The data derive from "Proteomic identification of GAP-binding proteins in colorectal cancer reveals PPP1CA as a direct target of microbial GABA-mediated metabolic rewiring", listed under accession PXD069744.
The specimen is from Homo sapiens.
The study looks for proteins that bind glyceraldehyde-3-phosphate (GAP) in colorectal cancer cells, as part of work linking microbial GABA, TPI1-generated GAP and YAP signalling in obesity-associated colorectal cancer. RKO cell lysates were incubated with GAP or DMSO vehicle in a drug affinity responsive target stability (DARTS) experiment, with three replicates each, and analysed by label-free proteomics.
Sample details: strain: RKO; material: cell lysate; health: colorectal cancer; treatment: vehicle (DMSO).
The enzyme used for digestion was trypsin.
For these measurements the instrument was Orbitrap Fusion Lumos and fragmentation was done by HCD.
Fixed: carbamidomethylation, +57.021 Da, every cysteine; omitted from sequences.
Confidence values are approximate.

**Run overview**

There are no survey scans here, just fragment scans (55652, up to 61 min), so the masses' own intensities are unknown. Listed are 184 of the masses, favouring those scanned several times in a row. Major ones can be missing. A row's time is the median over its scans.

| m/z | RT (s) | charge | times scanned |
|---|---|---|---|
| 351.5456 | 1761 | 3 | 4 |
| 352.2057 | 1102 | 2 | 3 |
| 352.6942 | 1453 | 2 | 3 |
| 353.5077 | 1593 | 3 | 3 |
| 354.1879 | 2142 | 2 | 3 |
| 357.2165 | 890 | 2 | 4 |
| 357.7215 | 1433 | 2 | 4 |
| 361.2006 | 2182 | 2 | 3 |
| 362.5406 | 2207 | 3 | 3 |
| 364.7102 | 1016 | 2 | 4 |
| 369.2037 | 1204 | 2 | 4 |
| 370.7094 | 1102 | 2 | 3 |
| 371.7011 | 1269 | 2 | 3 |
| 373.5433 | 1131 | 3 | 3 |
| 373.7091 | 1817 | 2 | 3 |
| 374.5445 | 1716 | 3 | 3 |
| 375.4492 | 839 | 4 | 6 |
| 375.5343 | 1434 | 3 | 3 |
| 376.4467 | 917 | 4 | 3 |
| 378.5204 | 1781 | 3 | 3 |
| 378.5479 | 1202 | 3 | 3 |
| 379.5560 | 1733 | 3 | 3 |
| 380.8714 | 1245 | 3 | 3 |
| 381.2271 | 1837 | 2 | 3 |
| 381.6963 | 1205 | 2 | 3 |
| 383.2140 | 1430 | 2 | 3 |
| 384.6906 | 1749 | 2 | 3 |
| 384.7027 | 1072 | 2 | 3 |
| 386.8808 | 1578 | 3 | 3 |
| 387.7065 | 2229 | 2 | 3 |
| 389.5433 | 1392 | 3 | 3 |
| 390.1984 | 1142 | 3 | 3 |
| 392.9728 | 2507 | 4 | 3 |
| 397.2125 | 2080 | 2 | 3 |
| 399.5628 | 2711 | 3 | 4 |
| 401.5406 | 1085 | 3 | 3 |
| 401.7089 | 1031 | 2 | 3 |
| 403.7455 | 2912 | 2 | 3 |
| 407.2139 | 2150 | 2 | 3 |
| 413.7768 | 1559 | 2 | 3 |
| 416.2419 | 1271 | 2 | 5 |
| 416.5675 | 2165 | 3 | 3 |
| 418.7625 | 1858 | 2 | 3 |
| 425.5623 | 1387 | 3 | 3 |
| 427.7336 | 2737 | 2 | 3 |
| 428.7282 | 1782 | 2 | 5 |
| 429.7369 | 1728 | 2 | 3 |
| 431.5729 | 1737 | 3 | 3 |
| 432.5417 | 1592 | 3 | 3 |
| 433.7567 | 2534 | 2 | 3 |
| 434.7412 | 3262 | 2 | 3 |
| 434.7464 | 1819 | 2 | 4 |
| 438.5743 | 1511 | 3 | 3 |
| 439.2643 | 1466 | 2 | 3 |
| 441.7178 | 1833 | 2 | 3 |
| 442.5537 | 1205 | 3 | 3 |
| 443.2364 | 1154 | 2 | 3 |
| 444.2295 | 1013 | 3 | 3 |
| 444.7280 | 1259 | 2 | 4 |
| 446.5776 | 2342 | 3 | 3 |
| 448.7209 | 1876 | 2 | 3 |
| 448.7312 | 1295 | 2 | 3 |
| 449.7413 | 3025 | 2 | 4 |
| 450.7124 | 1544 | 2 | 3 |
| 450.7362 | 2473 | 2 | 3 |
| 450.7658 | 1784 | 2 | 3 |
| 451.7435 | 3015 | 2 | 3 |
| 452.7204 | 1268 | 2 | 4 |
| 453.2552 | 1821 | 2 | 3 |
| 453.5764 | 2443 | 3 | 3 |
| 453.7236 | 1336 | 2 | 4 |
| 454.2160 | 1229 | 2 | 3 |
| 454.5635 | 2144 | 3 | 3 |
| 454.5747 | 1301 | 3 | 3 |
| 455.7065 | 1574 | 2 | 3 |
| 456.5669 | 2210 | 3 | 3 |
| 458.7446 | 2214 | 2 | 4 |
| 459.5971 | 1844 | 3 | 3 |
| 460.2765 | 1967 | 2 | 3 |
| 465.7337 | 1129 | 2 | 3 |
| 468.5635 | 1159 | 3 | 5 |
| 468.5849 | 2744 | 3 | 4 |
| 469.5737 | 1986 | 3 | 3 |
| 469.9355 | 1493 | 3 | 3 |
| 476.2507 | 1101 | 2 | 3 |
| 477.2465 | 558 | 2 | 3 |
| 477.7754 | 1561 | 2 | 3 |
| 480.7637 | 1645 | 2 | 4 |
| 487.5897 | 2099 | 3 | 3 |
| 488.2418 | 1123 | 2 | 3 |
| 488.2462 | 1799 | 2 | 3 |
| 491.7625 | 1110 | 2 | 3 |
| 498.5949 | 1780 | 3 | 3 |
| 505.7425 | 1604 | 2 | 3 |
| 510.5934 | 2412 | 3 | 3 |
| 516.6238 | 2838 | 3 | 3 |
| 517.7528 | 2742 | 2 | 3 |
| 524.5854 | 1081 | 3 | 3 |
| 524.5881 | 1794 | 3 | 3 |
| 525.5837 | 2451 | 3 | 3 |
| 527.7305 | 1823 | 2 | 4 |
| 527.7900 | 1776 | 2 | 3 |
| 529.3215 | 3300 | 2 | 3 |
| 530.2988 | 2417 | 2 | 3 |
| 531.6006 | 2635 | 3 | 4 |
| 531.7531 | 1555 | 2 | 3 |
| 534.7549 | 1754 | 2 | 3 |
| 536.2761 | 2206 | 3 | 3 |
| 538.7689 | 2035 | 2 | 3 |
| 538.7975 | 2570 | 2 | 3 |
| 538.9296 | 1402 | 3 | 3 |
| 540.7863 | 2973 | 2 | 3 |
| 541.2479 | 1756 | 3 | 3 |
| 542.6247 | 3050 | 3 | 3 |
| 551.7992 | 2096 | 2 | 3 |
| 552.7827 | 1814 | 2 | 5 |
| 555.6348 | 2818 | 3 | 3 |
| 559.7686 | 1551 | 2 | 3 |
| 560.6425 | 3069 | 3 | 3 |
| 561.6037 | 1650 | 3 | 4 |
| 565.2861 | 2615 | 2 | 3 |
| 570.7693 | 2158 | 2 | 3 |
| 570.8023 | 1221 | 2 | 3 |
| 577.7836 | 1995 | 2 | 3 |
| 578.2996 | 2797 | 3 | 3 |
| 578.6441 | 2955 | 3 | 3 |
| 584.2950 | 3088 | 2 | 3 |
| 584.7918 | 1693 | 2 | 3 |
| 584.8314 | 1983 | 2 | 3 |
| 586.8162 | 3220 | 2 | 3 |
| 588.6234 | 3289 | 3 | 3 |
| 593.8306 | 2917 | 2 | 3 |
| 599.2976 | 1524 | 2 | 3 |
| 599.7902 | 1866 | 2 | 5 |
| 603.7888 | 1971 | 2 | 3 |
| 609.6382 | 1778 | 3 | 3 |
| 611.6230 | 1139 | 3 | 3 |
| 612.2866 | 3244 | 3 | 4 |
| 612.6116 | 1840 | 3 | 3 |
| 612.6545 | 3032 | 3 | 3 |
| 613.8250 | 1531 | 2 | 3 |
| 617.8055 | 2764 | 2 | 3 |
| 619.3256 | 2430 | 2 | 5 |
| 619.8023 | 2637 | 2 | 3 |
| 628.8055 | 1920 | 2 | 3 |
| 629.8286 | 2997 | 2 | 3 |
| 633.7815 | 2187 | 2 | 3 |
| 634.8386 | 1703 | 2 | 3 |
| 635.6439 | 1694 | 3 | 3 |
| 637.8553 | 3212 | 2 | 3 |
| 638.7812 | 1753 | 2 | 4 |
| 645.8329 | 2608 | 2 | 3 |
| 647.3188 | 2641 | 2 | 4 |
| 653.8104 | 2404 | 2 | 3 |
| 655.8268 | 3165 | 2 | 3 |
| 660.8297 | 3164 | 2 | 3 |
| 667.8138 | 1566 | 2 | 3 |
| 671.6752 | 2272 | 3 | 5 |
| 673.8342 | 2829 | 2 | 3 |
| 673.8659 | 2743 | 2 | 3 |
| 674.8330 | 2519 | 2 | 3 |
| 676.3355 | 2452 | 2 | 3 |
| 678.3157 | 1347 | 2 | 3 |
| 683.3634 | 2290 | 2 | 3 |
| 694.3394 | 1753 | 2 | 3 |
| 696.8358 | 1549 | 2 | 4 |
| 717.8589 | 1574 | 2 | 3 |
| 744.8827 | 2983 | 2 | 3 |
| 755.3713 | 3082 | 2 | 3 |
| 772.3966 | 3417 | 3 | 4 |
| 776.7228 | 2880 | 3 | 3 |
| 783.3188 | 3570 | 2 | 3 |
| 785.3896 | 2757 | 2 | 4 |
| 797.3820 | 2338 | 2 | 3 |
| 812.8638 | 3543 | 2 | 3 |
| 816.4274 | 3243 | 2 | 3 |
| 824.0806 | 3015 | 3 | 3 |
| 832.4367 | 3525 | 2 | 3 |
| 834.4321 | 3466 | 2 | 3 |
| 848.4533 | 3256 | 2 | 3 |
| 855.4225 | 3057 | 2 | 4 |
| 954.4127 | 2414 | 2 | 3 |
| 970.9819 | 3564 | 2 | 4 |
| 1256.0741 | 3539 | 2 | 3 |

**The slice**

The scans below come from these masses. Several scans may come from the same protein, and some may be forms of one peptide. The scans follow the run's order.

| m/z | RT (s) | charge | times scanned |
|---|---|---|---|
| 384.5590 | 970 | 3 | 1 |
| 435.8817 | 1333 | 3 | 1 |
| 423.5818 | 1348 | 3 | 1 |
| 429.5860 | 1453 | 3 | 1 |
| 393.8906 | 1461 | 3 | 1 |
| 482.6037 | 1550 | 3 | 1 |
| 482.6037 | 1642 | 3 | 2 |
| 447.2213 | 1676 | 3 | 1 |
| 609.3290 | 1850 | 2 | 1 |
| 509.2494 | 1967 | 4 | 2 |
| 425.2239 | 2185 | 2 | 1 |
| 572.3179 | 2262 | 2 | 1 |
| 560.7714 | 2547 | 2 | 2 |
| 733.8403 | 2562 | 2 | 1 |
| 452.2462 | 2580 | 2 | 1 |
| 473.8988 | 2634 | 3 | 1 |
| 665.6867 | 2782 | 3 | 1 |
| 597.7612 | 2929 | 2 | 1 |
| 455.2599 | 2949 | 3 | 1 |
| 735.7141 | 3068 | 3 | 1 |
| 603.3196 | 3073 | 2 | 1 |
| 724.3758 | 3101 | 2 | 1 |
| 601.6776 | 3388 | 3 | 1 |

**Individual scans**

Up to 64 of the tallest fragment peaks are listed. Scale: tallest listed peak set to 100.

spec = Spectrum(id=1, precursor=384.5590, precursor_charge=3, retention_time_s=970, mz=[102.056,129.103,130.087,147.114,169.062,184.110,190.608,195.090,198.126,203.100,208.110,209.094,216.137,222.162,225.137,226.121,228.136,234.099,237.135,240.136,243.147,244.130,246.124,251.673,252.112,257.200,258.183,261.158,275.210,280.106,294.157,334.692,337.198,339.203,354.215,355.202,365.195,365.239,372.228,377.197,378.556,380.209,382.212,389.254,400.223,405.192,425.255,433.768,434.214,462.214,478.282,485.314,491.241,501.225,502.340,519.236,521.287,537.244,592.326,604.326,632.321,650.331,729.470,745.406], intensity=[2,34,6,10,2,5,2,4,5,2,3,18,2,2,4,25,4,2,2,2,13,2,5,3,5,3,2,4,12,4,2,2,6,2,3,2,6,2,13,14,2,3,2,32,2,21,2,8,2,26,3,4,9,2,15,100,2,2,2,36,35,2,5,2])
Proposed peptide: EGVHGGLINKK, confident, 99%
Assigned peaks: a1 = 102.056, y1-H2O = 129.103, y1-NH3 = 130.087, y1 = 147.114, b2-H2O = 169.062, int HG = 195.090, b4-H2O²⁺ = 203.100, int IN = 228.136, int VH = 237.135, int NK = 243.147, y4²⁺ = 251.673, int HGG = 252.112, y2-H2O = 257.200, y2-NH3 = 258.183, y2 = 275.210, int GVH = 294.157, int HGGL = 365.195, y7²⁺ = 365.239, y3-NH3 = 372.228, precursor-H2O³⁺ = 378.556, b8²⁺ = 382.212, y3 = 389.254, b4-H2O = 405.192, y8-NH3²⁺ = 425.255, y8²⁺ = 433.768, b5-H2O = 462.214, y4-NH3 = 485.314, y4 = 502.340, b6-H2O = 519.236, b6 = 537.244, b7-H2O = 632.321, b7 = 650.331, y7 = 729.470, b8-H2O = 745.406

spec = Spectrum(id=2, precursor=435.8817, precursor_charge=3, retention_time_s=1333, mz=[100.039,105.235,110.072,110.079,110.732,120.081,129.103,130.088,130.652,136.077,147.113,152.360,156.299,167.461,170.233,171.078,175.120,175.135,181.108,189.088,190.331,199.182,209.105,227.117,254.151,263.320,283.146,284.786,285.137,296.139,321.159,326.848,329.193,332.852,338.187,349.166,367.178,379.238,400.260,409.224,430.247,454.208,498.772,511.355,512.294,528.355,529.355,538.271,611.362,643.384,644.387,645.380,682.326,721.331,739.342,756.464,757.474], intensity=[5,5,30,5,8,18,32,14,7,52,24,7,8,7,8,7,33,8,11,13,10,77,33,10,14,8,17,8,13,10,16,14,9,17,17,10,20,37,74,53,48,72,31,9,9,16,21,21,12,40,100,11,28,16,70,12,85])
Proposed peptide: HASASIGGSEAYR, confident, 99%
Assigned peaks: immonium H = 110.072, immonium Y = 136.077, y1 = 175.120, a2 = 181.108, b2 = 209.105, b3 = 296.139, y2-NH3 = 321.159, y2 = 338.187, b4-H2O = 349.166, b4 = 367.178, y3 = 409.224, b5 = 454.208, y4 = 538.271, y6 = 682.326, y7-H2O = 721.331, y7 = 739.342

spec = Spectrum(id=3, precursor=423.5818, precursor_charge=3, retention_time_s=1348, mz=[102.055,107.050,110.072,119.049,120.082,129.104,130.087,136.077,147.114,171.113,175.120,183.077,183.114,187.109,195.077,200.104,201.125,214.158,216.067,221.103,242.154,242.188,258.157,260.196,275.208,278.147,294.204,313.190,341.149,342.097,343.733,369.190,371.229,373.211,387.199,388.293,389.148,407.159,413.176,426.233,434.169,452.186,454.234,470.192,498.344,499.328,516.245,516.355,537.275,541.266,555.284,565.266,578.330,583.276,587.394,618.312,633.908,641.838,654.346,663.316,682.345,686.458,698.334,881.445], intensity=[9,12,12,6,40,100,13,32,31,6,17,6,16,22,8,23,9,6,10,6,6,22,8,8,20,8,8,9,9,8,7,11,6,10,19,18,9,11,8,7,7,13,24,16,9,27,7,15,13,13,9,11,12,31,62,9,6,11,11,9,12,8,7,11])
Proposed peptide: LKD(-h2o)DEVAQLKK, tentative, 45% or LKDD(-h2o)EVAQLKK, tentative, 40%
The doubt is over which residue is modified.
Assigned peaks for the leading candidate: immonium E = 102.055, y1-H2O = 129.104, y1-NH3 = 130.087, y1 = 147.114, b2 = 242.188, y2 = 275.208, y5²⁺ = 294.204, int AQL = 313.190, int KD(-h2o)D = 341.149, int D(-h2o)DE = 342.097, y6²⁺ = 343.733, y3 = 388.293, b4 = 454.234, int KD(-h2o)DE = 470.192, y4-H2O = 498.344, y4-NH3 = 499.328, y4 = 516.355, a5 = 555.284, b5-H2O = 565.266, y10²⁺ = 578.330, b5 = 583.276, y5 = 587.394, a6 = 654.346, b6 = 682.345, y6 = 686.458, b8 = 881.445

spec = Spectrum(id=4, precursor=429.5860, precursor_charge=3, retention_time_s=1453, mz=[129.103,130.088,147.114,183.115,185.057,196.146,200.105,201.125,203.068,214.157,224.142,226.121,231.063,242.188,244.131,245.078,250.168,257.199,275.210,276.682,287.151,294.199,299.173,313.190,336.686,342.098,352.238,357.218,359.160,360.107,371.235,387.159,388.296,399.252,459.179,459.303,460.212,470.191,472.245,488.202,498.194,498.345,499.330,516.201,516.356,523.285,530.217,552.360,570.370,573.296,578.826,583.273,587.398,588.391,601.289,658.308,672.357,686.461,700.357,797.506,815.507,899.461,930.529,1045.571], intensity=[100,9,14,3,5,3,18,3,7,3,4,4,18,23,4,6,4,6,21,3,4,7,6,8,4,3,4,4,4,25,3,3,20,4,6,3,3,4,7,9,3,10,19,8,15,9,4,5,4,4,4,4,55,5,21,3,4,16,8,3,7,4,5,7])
Proposed peptide: LKDDEVAQLKK, confident, 99%
Assigned peaks: y1-H2O = 129.103, y1-NH3 = 130.088, y1 = 147.114, int AQ = 200.105, int DD-CO = 203.068, int DD = 231.063, b2 = 242.188, int KD = 244.131, int DE = 245.078, y4-NH3²⁺ = 250.168, y2-H2O = 257.199, y2 = 275.210, y5²⁺ = 294.199, int VAQ = 299.173, int AQL = 313.190, int DDE-H2O = 342.098, b3 = 357.218, int KDD = 359.160, int DDE = 360.107, y3 = 388.296, y7-H2O²⁺ = 399.252, int DDEV = 459.179, b4 = 472.245, int KDDE = 488.202, y4-H2O = 498.345, y4-NH3 = 499.330, y4 = 516.356, y9²⁺ = 523.285, y5-NH3 = 570.370, a5 = 573.296, y10-NH3²⁺ = 578.826, b5-H2O = 583.273, y5 = 587.398, b5 = 601.289, y6 = 686.461, b6 = 700.357, y7 = 815.507, b8 = 899.461, y8 = 930.529, y9 = 1045.571

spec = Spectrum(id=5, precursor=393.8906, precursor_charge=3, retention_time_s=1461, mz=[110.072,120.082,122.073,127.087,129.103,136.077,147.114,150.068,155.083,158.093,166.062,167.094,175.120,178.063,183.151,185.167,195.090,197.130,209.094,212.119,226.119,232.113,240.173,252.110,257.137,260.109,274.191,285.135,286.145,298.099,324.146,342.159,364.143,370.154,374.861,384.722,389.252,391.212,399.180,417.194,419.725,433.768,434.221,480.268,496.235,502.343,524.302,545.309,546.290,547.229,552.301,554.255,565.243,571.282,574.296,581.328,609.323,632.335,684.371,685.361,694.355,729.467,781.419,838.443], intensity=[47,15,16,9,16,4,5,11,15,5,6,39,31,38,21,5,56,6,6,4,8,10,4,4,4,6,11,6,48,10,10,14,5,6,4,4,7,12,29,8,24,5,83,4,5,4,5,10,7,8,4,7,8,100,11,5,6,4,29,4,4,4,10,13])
Proposed peptide: no confident match

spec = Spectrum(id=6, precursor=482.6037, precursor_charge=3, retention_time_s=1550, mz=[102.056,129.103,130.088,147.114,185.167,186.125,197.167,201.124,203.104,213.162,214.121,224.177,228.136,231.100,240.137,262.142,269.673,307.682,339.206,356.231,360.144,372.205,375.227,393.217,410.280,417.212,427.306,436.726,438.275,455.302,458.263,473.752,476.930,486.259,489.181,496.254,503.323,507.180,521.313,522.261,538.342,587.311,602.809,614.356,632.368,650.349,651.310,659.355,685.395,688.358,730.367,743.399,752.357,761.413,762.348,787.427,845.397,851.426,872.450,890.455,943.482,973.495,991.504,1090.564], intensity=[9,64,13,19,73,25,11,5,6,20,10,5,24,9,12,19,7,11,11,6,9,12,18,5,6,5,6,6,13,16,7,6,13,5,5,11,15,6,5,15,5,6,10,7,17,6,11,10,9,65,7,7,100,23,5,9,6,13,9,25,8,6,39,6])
Proposed peptide: KLNVTEQ(deam)EKIDK, confident, 99%
Assigned peaks: immonium E = 102.056, y1-H2O = 129.103, y1-NH3 = 130.088, y1 = 147.114, b2-H2O = 224.177, y2 = 262.142, b5-H2O²⁺ = 269.673, y5-H2O²⁺ = 307.682, b3-NH3 = 339.206, b3 = 356.231, int TEQ(deam) = 360.144, y6-H2O²⁺ = 372.205, y3 = 375.227, a4 = 427.306, y7-H2O²⁺ = 436.726, b4-NH3 = 438.275, b4 = 455.302, precursor-NH3³⁺ = 476.930, int EKID = 486.259, y8²⁺ = 496.254, y4 = 503.323, b5-H2O = 538.342, y10²⁺ = 602.809, y5-H2O = 614.356, y5 = 632.368, b11²⁺ = 650.349, y11²⁺ = 659.355, b6 = 685.395, y6-H2O = 743.399, y6 = 761.413, y7-H2O = 872.450, y7 = 890.455, b8 = 943.482, y8-H2O = 973.495, y8 = 991.504, y9 = 1090.564

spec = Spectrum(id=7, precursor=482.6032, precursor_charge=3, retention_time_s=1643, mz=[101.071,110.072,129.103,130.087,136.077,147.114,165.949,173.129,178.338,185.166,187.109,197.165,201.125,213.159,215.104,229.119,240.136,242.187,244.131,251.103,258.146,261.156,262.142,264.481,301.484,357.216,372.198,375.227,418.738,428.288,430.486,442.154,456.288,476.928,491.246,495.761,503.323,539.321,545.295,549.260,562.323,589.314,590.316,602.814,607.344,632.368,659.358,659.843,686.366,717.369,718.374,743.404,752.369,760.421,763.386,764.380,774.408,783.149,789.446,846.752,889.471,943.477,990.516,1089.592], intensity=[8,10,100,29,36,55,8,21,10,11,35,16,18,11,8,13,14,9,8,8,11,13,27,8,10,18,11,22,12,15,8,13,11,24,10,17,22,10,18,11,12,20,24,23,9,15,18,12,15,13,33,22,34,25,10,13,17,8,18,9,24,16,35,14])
Same precursor as scan 6, but 2 min later. A modification may sit on another residue here, which would move the fragments between the two sites. Recurring here: that scan's b8, y1, y2, y3, y4, y5, y10²⁺ and y11²⁺.
Proposed peptide: KLN(deam)VTEQEKIDK, confident, 99%
Assigned peaks: immonium Q = 101.071, y1-H2O = 129.103, y1-NH3 = 130.087, y1 = 147.114, int VT-CO = 173.129, int N(deam)V-CO = 187.109, int VT = 201.125, int N(deam)V = 215.104, int LN(deam) = 229.119, int EK-H2O = 240.136, b2 = 242.187, y2-H2O = 244.131, int EK = 258.146, y2 = 262.142, b3 = 357.216, y6-NH3²⁺ = 372.198, y3 = 375.227, a4 = 428.288, b4 = 456.288, precursor-NH3³⁺ = 476.928, y8²⁺ = 495.761, y4 = 503.323, b5-H2O = 539.321, y9²⁺ = 545.295, y10²⁺ = 602.814, y5 = 632.368, y11²⁺ = 659.358, b6 = 686.366, y6-NH3 = 743.404, y6 = 760.421, y7 = 889.471, b8 = 943.477, y8 = 990.516, y9 = 1089.592

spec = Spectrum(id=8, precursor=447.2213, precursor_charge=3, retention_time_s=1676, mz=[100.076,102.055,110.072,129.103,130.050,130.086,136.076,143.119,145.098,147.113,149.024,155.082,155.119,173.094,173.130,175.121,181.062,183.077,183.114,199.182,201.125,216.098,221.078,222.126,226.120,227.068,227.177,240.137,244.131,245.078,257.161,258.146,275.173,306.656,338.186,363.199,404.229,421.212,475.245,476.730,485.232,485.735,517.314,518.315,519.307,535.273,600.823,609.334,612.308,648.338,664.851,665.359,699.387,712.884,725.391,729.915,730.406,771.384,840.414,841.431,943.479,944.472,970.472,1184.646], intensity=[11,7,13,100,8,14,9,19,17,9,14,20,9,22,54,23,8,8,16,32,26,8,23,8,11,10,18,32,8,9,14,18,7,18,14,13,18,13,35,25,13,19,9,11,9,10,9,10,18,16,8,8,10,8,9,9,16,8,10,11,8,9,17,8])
Proposed peptide: EAAVEDLHHYR, confident, 99%
Assigned peaks: a1 = 102.055, immonium H = 110.072, immonium Y = 136.076, a2 = 173.094, y1 = 175.121, b2-H2O = 183.077, a3 = 244.131, y4²⁺ = 306.656, y2 = 338.186, y5²⁺ = 363.199, y3 = 475.245, y7²⁺ = 485.232, y4 = 612.308, y5 = 725.391, y6 = 840.414

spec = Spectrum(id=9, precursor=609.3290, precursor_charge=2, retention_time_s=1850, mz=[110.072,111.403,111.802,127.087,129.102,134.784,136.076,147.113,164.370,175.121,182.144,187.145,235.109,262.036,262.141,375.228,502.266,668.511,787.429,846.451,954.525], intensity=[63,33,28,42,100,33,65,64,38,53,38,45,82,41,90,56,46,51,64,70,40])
Proposed peptide: not identified

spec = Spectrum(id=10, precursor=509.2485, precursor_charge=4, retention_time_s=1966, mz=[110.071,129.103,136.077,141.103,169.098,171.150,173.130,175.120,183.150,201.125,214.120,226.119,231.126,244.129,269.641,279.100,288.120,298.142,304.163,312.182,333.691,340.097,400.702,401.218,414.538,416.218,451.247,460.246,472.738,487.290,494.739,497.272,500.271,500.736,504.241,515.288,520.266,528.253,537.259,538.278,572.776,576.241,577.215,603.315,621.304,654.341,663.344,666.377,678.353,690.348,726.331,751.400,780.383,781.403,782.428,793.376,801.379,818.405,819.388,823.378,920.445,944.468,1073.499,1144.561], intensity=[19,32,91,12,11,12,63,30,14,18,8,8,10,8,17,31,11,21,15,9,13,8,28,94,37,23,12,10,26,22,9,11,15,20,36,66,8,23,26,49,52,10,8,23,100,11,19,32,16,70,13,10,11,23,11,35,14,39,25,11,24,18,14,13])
Proposed peptide: KTDAVYDPAEYDKHPER, confident, 99%
Assigned peaks: immonium H = 110.071, immonium Y = 136.077, int PA-CO = 141.103, int PA = 169.098, y1 = 175.120, y4²⁺ = 269.641, int YD = 279.100, int TDA = 288.120, int PAE = 298.142, y2 = 304.163, y5²⁺ = 333.691, y3 = 401.218, y10³⁺ = 414.538, b4 = 416.218, y7²⁺ = 472.738, a5 = 487.290, b5-H2O = 497.272, b5 = 515.288, y4-H2O = 520.266, y8-H2O²⁺ = 528.253, y8²⁺ = 537.259, y4 = 538.278, y9²⁺ = 572.776, y10²⁺ = 621.304, y5 = 666.377, b6 = 678.353, y6 = 781.403, b7 = 793.376, y13-NH3²⁺ = 801.379, y7 = 944.468, y8 = 1073.499, y9 = 1144.561

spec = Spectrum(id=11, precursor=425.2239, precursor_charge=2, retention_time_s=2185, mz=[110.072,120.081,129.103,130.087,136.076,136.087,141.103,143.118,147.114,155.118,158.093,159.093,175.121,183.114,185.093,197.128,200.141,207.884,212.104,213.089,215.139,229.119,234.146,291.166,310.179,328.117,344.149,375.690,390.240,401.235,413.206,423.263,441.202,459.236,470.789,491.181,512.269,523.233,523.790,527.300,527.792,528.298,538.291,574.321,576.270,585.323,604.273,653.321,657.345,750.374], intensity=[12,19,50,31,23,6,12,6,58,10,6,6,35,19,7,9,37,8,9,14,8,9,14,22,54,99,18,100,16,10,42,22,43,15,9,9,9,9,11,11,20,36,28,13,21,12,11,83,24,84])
Proposed peptide: VPDDIYK, confident, 99%
Assigned peaks: y1-H2O = 129.103, y1-NH3 = 130.087, immonium Y = 136.076, y1 = 147.114, b2 = 197.128, y2 = 310.179, int PDD = 328.117, int DDI = 344.149, y6²⁺ = 375.690, y3 = 423.263, int PDDI = 441.202, y4 = 538.291, y5 = 653.321, y6 = 750.374

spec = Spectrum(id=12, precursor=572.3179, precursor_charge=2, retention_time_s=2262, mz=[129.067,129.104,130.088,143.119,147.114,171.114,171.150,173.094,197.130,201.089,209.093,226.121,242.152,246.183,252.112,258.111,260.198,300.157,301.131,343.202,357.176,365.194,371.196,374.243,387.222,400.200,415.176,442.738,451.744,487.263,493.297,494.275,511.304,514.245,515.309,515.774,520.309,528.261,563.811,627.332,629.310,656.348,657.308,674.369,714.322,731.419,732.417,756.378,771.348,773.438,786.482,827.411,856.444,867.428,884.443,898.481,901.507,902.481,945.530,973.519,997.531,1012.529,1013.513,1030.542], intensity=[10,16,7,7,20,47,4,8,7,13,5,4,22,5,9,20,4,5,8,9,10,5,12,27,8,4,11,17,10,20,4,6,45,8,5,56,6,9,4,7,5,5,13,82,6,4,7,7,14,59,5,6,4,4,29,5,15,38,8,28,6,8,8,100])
Proposed peptide: IGAEVYHNLK, confident, 99%
Assigned peaks: int GA = 129.067, y1-H2O = 129.104, y1-NH3 = 130.088, a2 = 143.119, y1 = 147.114, b2 = 171.114, int AE-CO = 173.094, int AE = 201.089, b3 = 242.152, int HN = 252.112, int GAE = 258.111, y2 = 260.198, int AEV = 300.157, int YH = 301.131, a4 = 343.202, int HNL = 365.194, b4 = 371.196, y3 = 374.243, y6²⁺ = 387.222, int VYH = 400.200, int YHN = 415.176, y7-H2O²⁺ = 442.738, y7²⁺ = 451.744, y8²⁺ = 487.263, y4-H2O = 493.297, y4-NH3 = 494.275, y4 = 511.304, int VYHN = 514.245, y9²⁺ = 515.774, int YHNL = 528.261, y5 = 674.369, y6 = 773.438, y7 = 902.481, y8 = 973.519, y9-H2O = 1012.529, y9-NH3 = 1013.513, y9 = 1030.542

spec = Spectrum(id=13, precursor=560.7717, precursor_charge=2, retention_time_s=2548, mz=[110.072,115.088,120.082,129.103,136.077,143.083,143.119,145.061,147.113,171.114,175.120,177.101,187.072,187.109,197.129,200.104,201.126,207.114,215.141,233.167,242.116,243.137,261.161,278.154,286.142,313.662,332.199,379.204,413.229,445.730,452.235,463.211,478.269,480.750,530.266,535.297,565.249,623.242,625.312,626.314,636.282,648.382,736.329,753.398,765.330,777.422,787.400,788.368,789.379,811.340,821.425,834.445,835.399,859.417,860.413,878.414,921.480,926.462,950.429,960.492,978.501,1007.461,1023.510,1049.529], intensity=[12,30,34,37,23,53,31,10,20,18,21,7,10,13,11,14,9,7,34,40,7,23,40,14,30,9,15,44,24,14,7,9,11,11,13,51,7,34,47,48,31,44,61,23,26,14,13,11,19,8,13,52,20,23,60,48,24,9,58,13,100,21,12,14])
Proposed peptide: AVDVLCQCR, confident, 99%
Assigned peaks: a2 = 143.119, b2 = 171.114, y1 = 175.120, b3 = 286.142, y3 = 463.211, y4 = 623.242, y5 = 736.329, y6 = 835.399, y7 = 950.429
Another precursor seems to contribute: AAGSGELGVTMK/2 at m/z 560.79, with b2 = 143.083, y1 = 147.113, b3 = 200.104, y2 = 278.154, y3 = 379.204, y4 = 478.269, y5 = 535.297, y6 = 648.382, y7 = 777.422, y8 = 834.445, y9 = 921.480, y10 = 978.501

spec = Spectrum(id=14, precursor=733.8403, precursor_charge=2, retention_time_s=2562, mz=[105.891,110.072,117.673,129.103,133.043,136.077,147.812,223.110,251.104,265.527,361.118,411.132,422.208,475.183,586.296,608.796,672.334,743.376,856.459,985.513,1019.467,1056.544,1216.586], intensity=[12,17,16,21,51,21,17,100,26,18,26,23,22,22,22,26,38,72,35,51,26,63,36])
Proposed peptide: SYCAEIAHN(deam)VSSK, fairly confident, 90%
Assigned peaks: immonium H = 110.072, y1-H2O = 129.103, immonium C(cam) = 133.043, immonium Y = 136.077, a2 = 223.110, b2 = 251.104, b3 = 411.132, y11²⁺ = 608.796, y6 = 672.334, y7 = 743.376, y8 = 856.459, y9 = 985.513, y10 = 1056.544, y11 = 1216.586

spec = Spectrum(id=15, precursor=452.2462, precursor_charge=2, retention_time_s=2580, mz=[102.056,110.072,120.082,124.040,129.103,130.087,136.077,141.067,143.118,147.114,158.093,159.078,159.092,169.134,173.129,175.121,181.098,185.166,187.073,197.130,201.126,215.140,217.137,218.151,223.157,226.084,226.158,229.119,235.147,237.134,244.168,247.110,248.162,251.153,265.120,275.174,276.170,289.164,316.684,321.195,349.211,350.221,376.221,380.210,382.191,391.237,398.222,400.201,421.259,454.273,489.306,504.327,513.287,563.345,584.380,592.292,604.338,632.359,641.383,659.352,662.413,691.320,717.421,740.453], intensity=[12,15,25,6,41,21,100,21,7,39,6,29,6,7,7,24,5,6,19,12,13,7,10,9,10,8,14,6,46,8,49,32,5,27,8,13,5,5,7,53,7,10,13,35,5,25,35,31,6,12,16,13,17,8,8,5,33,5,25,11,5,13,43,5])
Proposed peptide: GELDLTGAK, confident, 99%
Assigned peaks: immonium E = 102.056, y1-H2O = 129.103, y1-NH3 = 130.087, y1 = 147.114, a2 = 159.078, b2 = 187.073, y2-NH3 = 201.126, y2 = 218.151, y3 = 275.174, y4 = 376.221, y5 = 489.306, y6 = 604.338, y7 = 717.421
Another precursor seems to contribute: YVHLFPK/2 at m/z 452.26, with y2 = 244.168, y3 = 391.237, b3 = 400.201, b4 = 513.287, y5 = 641.383, y6 = 740.453

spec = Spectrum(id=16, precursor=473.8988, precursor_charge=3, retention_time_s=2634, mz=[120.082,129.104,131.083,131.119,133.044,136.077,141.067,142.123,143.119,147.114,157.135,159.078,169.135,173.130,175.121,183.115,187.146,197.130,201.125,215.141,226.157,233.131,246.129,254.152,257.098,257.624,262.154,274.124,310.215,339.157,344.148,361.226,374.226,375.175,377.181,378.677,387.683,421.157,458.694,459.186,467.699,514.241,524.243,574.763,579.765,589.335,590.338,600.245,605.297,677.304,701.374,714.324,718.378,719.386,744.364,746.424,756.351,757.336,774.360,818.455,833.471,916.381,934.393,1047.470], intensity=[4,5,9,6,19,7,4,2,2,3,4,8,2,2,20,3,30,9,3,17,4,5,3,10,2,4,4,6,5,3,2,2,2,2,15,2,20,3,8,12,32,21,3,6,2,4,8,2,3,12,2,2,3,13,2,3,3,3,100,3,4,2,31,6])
Proposed peptide: GTLTLCPYHSDR, confident, 99%
Assigned peaks: a2 = 131.083, immonium C(cam) = 133.044, immonium Y = 136.077, b2-H2O = 141.067, b2 = 159.078, y1 = 175.121, int TL-CO = 187.146, int TL-H2O = 197.130, int TL = 215.141, int LC-CO = 246.129, b3-H2O = 254.152, y4²⁺ = 257.624, int LC = 274.124, y5²⁺ = 339.157, int TLC = 375.175, y3 = 377.181, y6-H2O²⁺ = 378.677, y6²⁺ = 387.683, int CPY = 421.157, y7-H2O²⁺ = 458.694, y7-NH3²⁺ = 459.186, y7²⁺ = 467.699, y4 = 514.241, y8²⁺ = 524.243, y9²⁺ = 574.763, int PYHSD = 600.245, y5 = 677.304, y6-H2O = 756.351, y6-NH3 = 757.336, y6 = 774.360, y7-H2O = 916.381, y7 = 934.393, y8 = 1047.470

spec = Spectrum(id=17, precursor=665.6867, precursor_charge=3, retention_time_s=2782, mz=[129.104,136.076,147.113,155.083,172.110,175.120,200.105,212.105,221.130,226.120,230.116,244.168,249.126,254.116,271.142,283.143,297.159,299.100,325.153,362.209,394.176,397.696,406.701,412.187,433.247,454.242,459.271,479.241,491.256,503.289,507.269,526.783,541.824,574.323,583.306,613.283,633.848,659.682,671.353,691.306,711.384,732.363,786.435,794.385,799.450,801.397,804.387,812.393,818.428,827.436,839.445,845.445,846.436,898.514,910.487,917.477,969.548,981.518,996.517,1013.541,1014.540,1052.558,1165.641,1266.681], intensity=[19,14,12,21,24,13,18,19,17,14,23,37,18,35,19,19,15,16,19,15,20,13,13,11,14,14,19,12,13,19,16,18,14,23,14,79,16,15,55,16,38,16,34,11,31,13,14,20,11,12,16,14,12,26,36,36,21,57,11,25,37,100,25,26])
Proposed peptide: QAAASATQTIAAAQHAASTPK, confident, 99%
Assigned peaks: y1-H2O = 129.104, y1 = 147.113, a2 = 172.110, b2 = 200.105, int TQ-H2O = 212.105, int TQ = 230.116, y2 = 244.168, b3-NH3 = 254.116, b3 = 271.142, b4-NH3 = 325.153, b5-NH3 = 412.187, y10²⁺ = 491.256, y5 = 503.289, y11²⁺ = 526.783, y6 = 574.323, y13²⁺ = 633.848, precursor-H2O³⁺ = 659.682, y7 = 711.384, b9-H2O = 812.393, y17-H2O²⁺ = 818.428, y17²⁺ = 827.436, y8 = 839.445, y9 = 910.487, y10 = 981.518, b11-H2O = 996.517, b11 = 1014.540, y11 = 1052.558, y12 = 1165.641, y13 = 1266.681

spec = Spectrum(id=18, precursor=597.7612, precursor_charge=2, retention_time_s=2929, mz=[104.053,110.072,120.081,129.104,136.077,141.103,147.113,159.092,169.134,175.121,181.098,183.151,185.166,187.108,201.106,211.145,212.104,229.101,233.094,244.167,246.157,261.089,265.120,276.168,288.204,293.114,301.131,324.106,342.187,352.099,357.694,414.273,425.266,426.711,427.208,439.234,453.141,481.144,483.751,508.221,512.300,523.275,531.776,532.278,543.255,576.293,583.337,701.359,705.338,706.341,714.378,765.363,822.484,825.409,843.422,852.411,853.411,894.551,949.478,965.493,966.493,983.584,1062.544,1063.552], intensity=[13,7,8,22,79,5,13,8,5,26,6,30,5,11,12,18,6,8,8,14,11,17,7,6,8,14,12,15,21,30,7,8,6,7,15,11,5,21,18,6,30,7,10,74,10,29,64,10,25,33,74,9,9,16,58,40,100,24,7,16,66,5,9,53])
Proposed peptide: (fo)-CYEMASHLR, leaning, 80%
Assigned peaks: immonium M = 104.053, immonium H = 110.072, immonium Y = 136.077, y1 = 175.121, y2 = 288.204, a2 = 324.106, b2 = 352.099, y6²⁺ = 357.694, y3 = 425.266, b3 = 481.144, y4 = 512.300, y5 = 583.337, y6 = 714.378, y7-H2O = 825.409, y7 = 843.422

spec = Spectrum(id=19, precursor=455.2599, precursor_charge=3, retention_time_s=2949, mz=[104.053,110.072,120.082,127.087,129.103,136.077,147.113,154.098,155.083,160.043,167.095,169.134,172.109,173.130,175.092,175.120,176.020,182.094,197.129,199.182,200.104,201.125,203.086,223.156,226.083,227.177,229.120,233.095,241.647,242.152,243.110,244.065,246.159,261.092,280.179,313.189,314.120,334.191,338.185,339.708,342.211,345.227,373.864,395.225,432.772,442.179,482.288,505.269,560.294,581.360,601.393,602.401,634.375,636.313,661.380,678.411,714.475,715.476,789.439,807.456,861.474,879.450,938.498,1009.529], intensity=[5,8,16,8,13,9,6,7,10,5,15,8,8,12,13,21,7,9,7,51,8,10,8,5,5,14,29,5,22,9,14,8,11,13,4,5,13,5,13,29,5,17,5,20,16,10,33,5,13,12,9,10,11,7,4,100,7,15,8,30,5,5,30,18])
Proposed peptide: LLQAMEPVHVAR, confident, 99%
Assigned peaks: immonium M = 104.053, immonium H = 110.072, int PV-CO = 169.134, int QA-CO = 172.109, int AM-CO = 175.092, y1 = 175.120, int PV = 197.129, a2 = 199.182, int QA = 200.104, int AM = 203.086, b2 = 227.177, y4²⁺ = 241.647, int LQ = 242.152, y2 = 246.159, int ME = 261.092, int LQA = 313.189, int PVH = 334.191, y6²⁺ = 339.708, y3 = 345.227, y7-H2O²⁺ = 395.225, y4 = 482.288, y9²⁺ = 505.269, y10-H2O²⁺ = 560.294, y5 = 581.360, y6-NH3 = 661.380, y6 = 678.411, y7-H2O = 789.439, y7 = 807.456, y8 = 938.498, y9 = 1009.529

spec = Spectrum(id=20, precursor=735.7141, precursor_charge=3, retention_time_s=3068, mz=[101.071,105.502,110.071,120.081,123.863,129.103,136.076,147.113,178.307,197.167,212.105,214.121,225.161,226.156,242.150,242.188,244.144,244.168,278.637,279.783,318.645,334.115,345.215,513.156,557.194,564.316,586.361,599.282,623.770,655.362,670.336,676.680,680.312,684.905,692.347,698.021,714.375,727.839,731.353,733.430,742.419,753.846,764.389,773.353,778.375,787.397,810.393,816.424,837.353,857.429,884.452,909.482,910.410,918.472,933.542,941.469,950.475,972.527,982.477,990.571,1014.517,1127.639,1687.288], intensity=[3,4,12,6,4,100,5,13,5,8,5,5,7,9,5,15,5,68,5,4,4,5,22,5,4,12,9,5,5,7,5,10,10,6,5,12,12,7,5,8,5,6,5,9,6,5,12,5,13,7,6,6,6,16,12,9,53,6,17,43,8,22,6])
Proposed peptide: LKGEM(ox)M(ox)DLQHGSLFLQTPK, confident, 99%
Assigned peaks: immonium Q = 101.071, immonium H = 110.071, immonium F = 120.081, y1-H2O = 129.103, y1 = 147.113, b2-NH3 = 225.161, y2-H2O = 226.156, int LQ = 242.150, b2 = 242.188, y2 = 244.168, y3 = 345.215, y10²⁺ = 564.316, y5 = 586.361, b10-H2O²⁺ = 599.282, b12²⁺ = 680.312, y18³⁺ = 698.021, precursor-CH4SO³⁺ = 714.375, b13-H2O²⁺ = 727.839, y6 = 733.430, y13²⁺ = 742.419, b7-CH4SO = 773.353, b14²⁺ = 810.393, b7 = 837.353, y8 = 933.542, y17-CH4SO²⁺ = 950.475, y17²⁺ = 982.477, y9 = 990.571, y10 = 1127.639

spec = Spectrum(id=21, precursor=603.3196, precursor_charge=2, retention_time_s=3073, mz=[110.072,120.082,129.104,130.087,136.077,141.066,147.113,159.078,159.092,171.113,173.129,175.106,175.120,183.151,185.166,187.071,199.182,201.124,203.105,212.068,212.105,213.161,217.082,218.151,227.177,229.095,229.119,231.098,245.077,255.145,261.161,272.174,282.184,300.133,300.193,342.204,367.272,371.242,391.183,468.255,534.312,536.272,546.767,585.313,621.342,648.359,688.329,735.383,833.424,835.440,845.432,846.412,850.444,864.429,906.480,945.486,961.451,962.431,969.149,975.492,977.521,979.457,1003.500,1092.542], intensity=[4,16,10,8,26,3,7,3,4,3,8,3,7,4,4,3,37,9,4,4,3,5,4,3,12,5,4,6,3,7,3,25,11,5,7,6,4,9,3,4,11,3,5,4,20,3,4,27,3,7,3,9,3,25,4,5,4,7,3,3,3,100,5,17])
Proposed peptide: LLN(deam)ENSYVPR, confident, 99%
Assigned peaks: immonium Y = 136.077, y1 = 175.120, a2 = 199.182, int LN(deam)-CO = 201.124, int N(deam)E-CO = 217.082, b2 = 227.177, int LN(deam) = 229.119, int N(deam)E = 245.077, y2-NH3 = 255.145, y2 = 272.174, b3 = 342.204, y3 = 371.242, y4 = 534.312, y9²⁺ = 546.767, y5 = 621.342, y6 = 735.383, y7-H2O = 846.412, y7 = 864.429, y8-H2O = 961.451, y8-NH3 = 962.431, y8 = 979.457, y9 = 1092.542

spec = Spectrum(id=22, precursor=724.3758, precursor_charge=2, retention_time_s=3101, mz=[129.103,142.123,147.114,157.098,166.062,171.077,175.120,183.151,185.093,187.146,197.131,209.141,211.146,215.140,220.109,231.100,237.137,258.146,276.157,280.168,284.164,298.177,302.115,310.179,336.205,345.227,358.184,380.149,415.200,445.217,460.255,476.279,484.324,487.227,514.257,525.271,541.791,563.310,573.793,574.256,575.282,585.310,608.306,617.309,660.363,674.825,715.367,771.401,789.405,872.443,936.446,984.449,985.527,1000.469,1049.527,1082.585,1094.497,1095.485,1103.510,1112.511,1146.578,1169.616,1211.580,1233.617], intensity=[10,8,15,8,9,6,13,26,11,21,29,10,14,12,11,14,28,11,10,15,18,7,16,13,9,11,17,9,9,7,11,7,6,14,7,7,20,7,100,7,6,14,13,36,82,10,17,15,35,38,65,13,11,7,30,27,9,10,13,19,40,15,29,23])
Proposed peptide: ITSPLM(ox)EPSSIEK, confident, 99%
Assigned peaks: y1-H2O = 129.103, y1 = 147.114, int SP-CO = 157.098, int PL-CO = 183.151, int SP = 185.093, a2 = 187.146, b2-H2O = 197.131, int PL = 211.146, b2 = 215.140, y2-H2O = 258.146, y2 = 276.157, int SPL-H2O = 280.168, b3-H2O = 284.164, int SPL = 298.177, int PLM(ox) = 358.184, int SPLM(ox) = 445.217, y4 = 476.279, int PLM(ox)E = 487.227, int PSSIE = 514.257, y9²⁺ = 525.271, y10-CH4SO²⁺ = 541.791, y5 = 563.310, y10²⁺ = 573.793, y11-CH4SO²⁺ = 585.310, y11-H2O²⁺ = 608.306, y11²⁺ = 617.309, y6 = 660.363, precursor-H2O²⁺ = 715.367, y7-H2O = 771.401, y7 = 789.405, y8-CH4SO = 872.443, y8 = 936.446, y9-CH4SO = 985.527, y9 = 1049.527, y10-CH4SO = 1082.585, y10 = 1146.578, y11-CH4SO = 1169.616, y11 = 1233.617

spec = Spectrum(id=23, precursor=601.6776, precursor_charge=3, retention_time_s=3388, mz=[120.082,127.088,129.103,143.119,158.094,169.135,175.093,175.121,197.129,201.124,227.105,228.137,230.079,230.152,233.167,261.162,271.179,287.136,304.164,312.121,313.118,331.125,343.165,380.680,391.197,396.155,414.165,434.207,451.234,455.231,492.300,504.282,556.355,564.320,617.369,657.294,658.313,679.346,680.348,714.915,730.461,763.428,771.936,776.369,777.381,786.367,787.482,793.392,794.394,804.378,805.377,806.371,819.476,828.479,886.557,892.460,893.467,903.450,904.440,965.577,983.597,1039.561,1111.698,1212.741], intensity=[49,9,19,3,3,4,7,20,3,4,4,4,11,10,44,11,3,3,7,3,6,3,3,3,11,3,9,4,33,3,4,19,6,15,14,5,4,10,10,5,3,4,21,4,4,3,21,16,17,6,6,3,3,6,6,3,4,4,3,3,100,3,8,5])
Proposed peptide: FLNDTTKPVGLLLSER, confident, 99%
Assigned peaks: immonium F = 120.082, y1-NH3 = 158.094, int PV-CO = 169.135, y1 = 175.121, int PV = 197.129, int LS = 201.124, int LN = 228.137, int ND = 230.079, int TK = 230.152, a2 = 233.167, b2 = 261.162, y2-NH3 = 287.136, y2 = 304.164, int LND = 343.165, y3 = 391.197, y9²⁺ = 492.300, y4 = 504.282, y10²⁺ = 556.355, y5 = 617.369, y13²⁺ = 714.915, y6 = 730.461, y14-NH3²⁺ = 763.428, y14²⁺ = 771.936, y7 = 787.482, y15-H2O²⁺ = 819.476, y15²⁺ = 828.479, y9-H2O = 965.577, y9 = 983.597, y10 = 1111.698, y11 = 1212.741

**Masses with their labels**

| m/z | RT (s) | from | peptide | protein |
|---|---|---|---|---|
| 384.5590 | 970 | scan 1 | EGVHGGLINKK | PFN1 |
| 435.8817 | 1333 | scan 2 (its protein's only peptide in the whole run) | HASASIGGSEAYR | MTRF1L (rests on one peptide) |
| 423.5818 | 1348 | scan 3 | LKD(-h2o)DEVAQLKK (site uncertain) | LDHB |
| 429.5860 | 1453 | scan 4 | LKDDEVAQLKK | LDHB |
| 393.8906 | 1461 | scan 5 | unknown | - |
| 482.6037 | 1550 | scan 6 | KLNVTEQ(deam)EKIDK | ENO1 |
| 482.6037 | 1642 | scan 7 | KLN(deam)VTEQEKIDK | ENO1 |
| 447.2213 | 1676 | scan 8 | EAAVEDLHHYR | PISD |
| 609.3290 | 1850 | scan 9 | unknown | - |
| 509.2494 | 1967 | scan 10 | KTDAVYDPAEYDKHPER | AASS |
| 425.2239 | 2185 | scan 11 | VPDDIYK | PSMD2 |
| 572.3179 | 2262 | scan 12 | IGAEVYHNLK | ENO1 |
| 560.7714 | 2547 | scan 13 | AVDVLCQCR | ARIH1 |
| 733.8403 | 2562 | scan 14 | SYCAEIAHN(deam)VSSK | RPL32 |
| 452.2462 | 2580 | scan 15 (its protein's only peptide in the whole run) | GELDLTGAK | GTF2F2 (rests on one peptide) |
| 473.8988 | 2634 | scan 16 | GTLTLCPYHSDR | PSMD2 |
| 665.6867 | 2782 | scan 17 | QAAASATQTIAAAQHAASTPK | TLN1 |
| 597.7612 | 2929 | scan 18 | (fo)-CYEMASHLR (uncertain) | PFN1, if the peptide is right |
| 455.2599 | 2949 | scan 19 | LLQAMEPVHVAR | PSMD5 |
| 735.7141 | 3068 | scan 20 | LKGEM(ox)M(ox)DLQHGSLFLQTPK | LDHB |
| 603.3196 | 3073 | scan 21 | LLN(deam)ENSYVPR | TFRC |
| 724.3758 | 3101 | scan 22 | ITSPLM(ox)EPSSIEK | PSMA5 |
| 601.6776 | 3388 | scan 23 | FLNDTTKPVGLLLSER | BCCIP |

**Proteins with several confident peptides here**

- Scans 3, 4 and 20: 2 peptides of L-lactate dehydrogenase B chain (LDHB, P07195). These scans cover residues 59-77 and 309-319 of its 334 residues.
- Scans 6, 7 and 12: 2 peptides of Alpha-enolase (ENO1, P06733). These scans cover residues 81-92 and 184-193 of its 434 residues.
- Scans 11 and 16: 2 peptides of 26S proteasome non-ATPase regulatory subunit 2 (PSMD2, Q13200). These scans cover residues 344-350 and 774-785 of its 908 residues.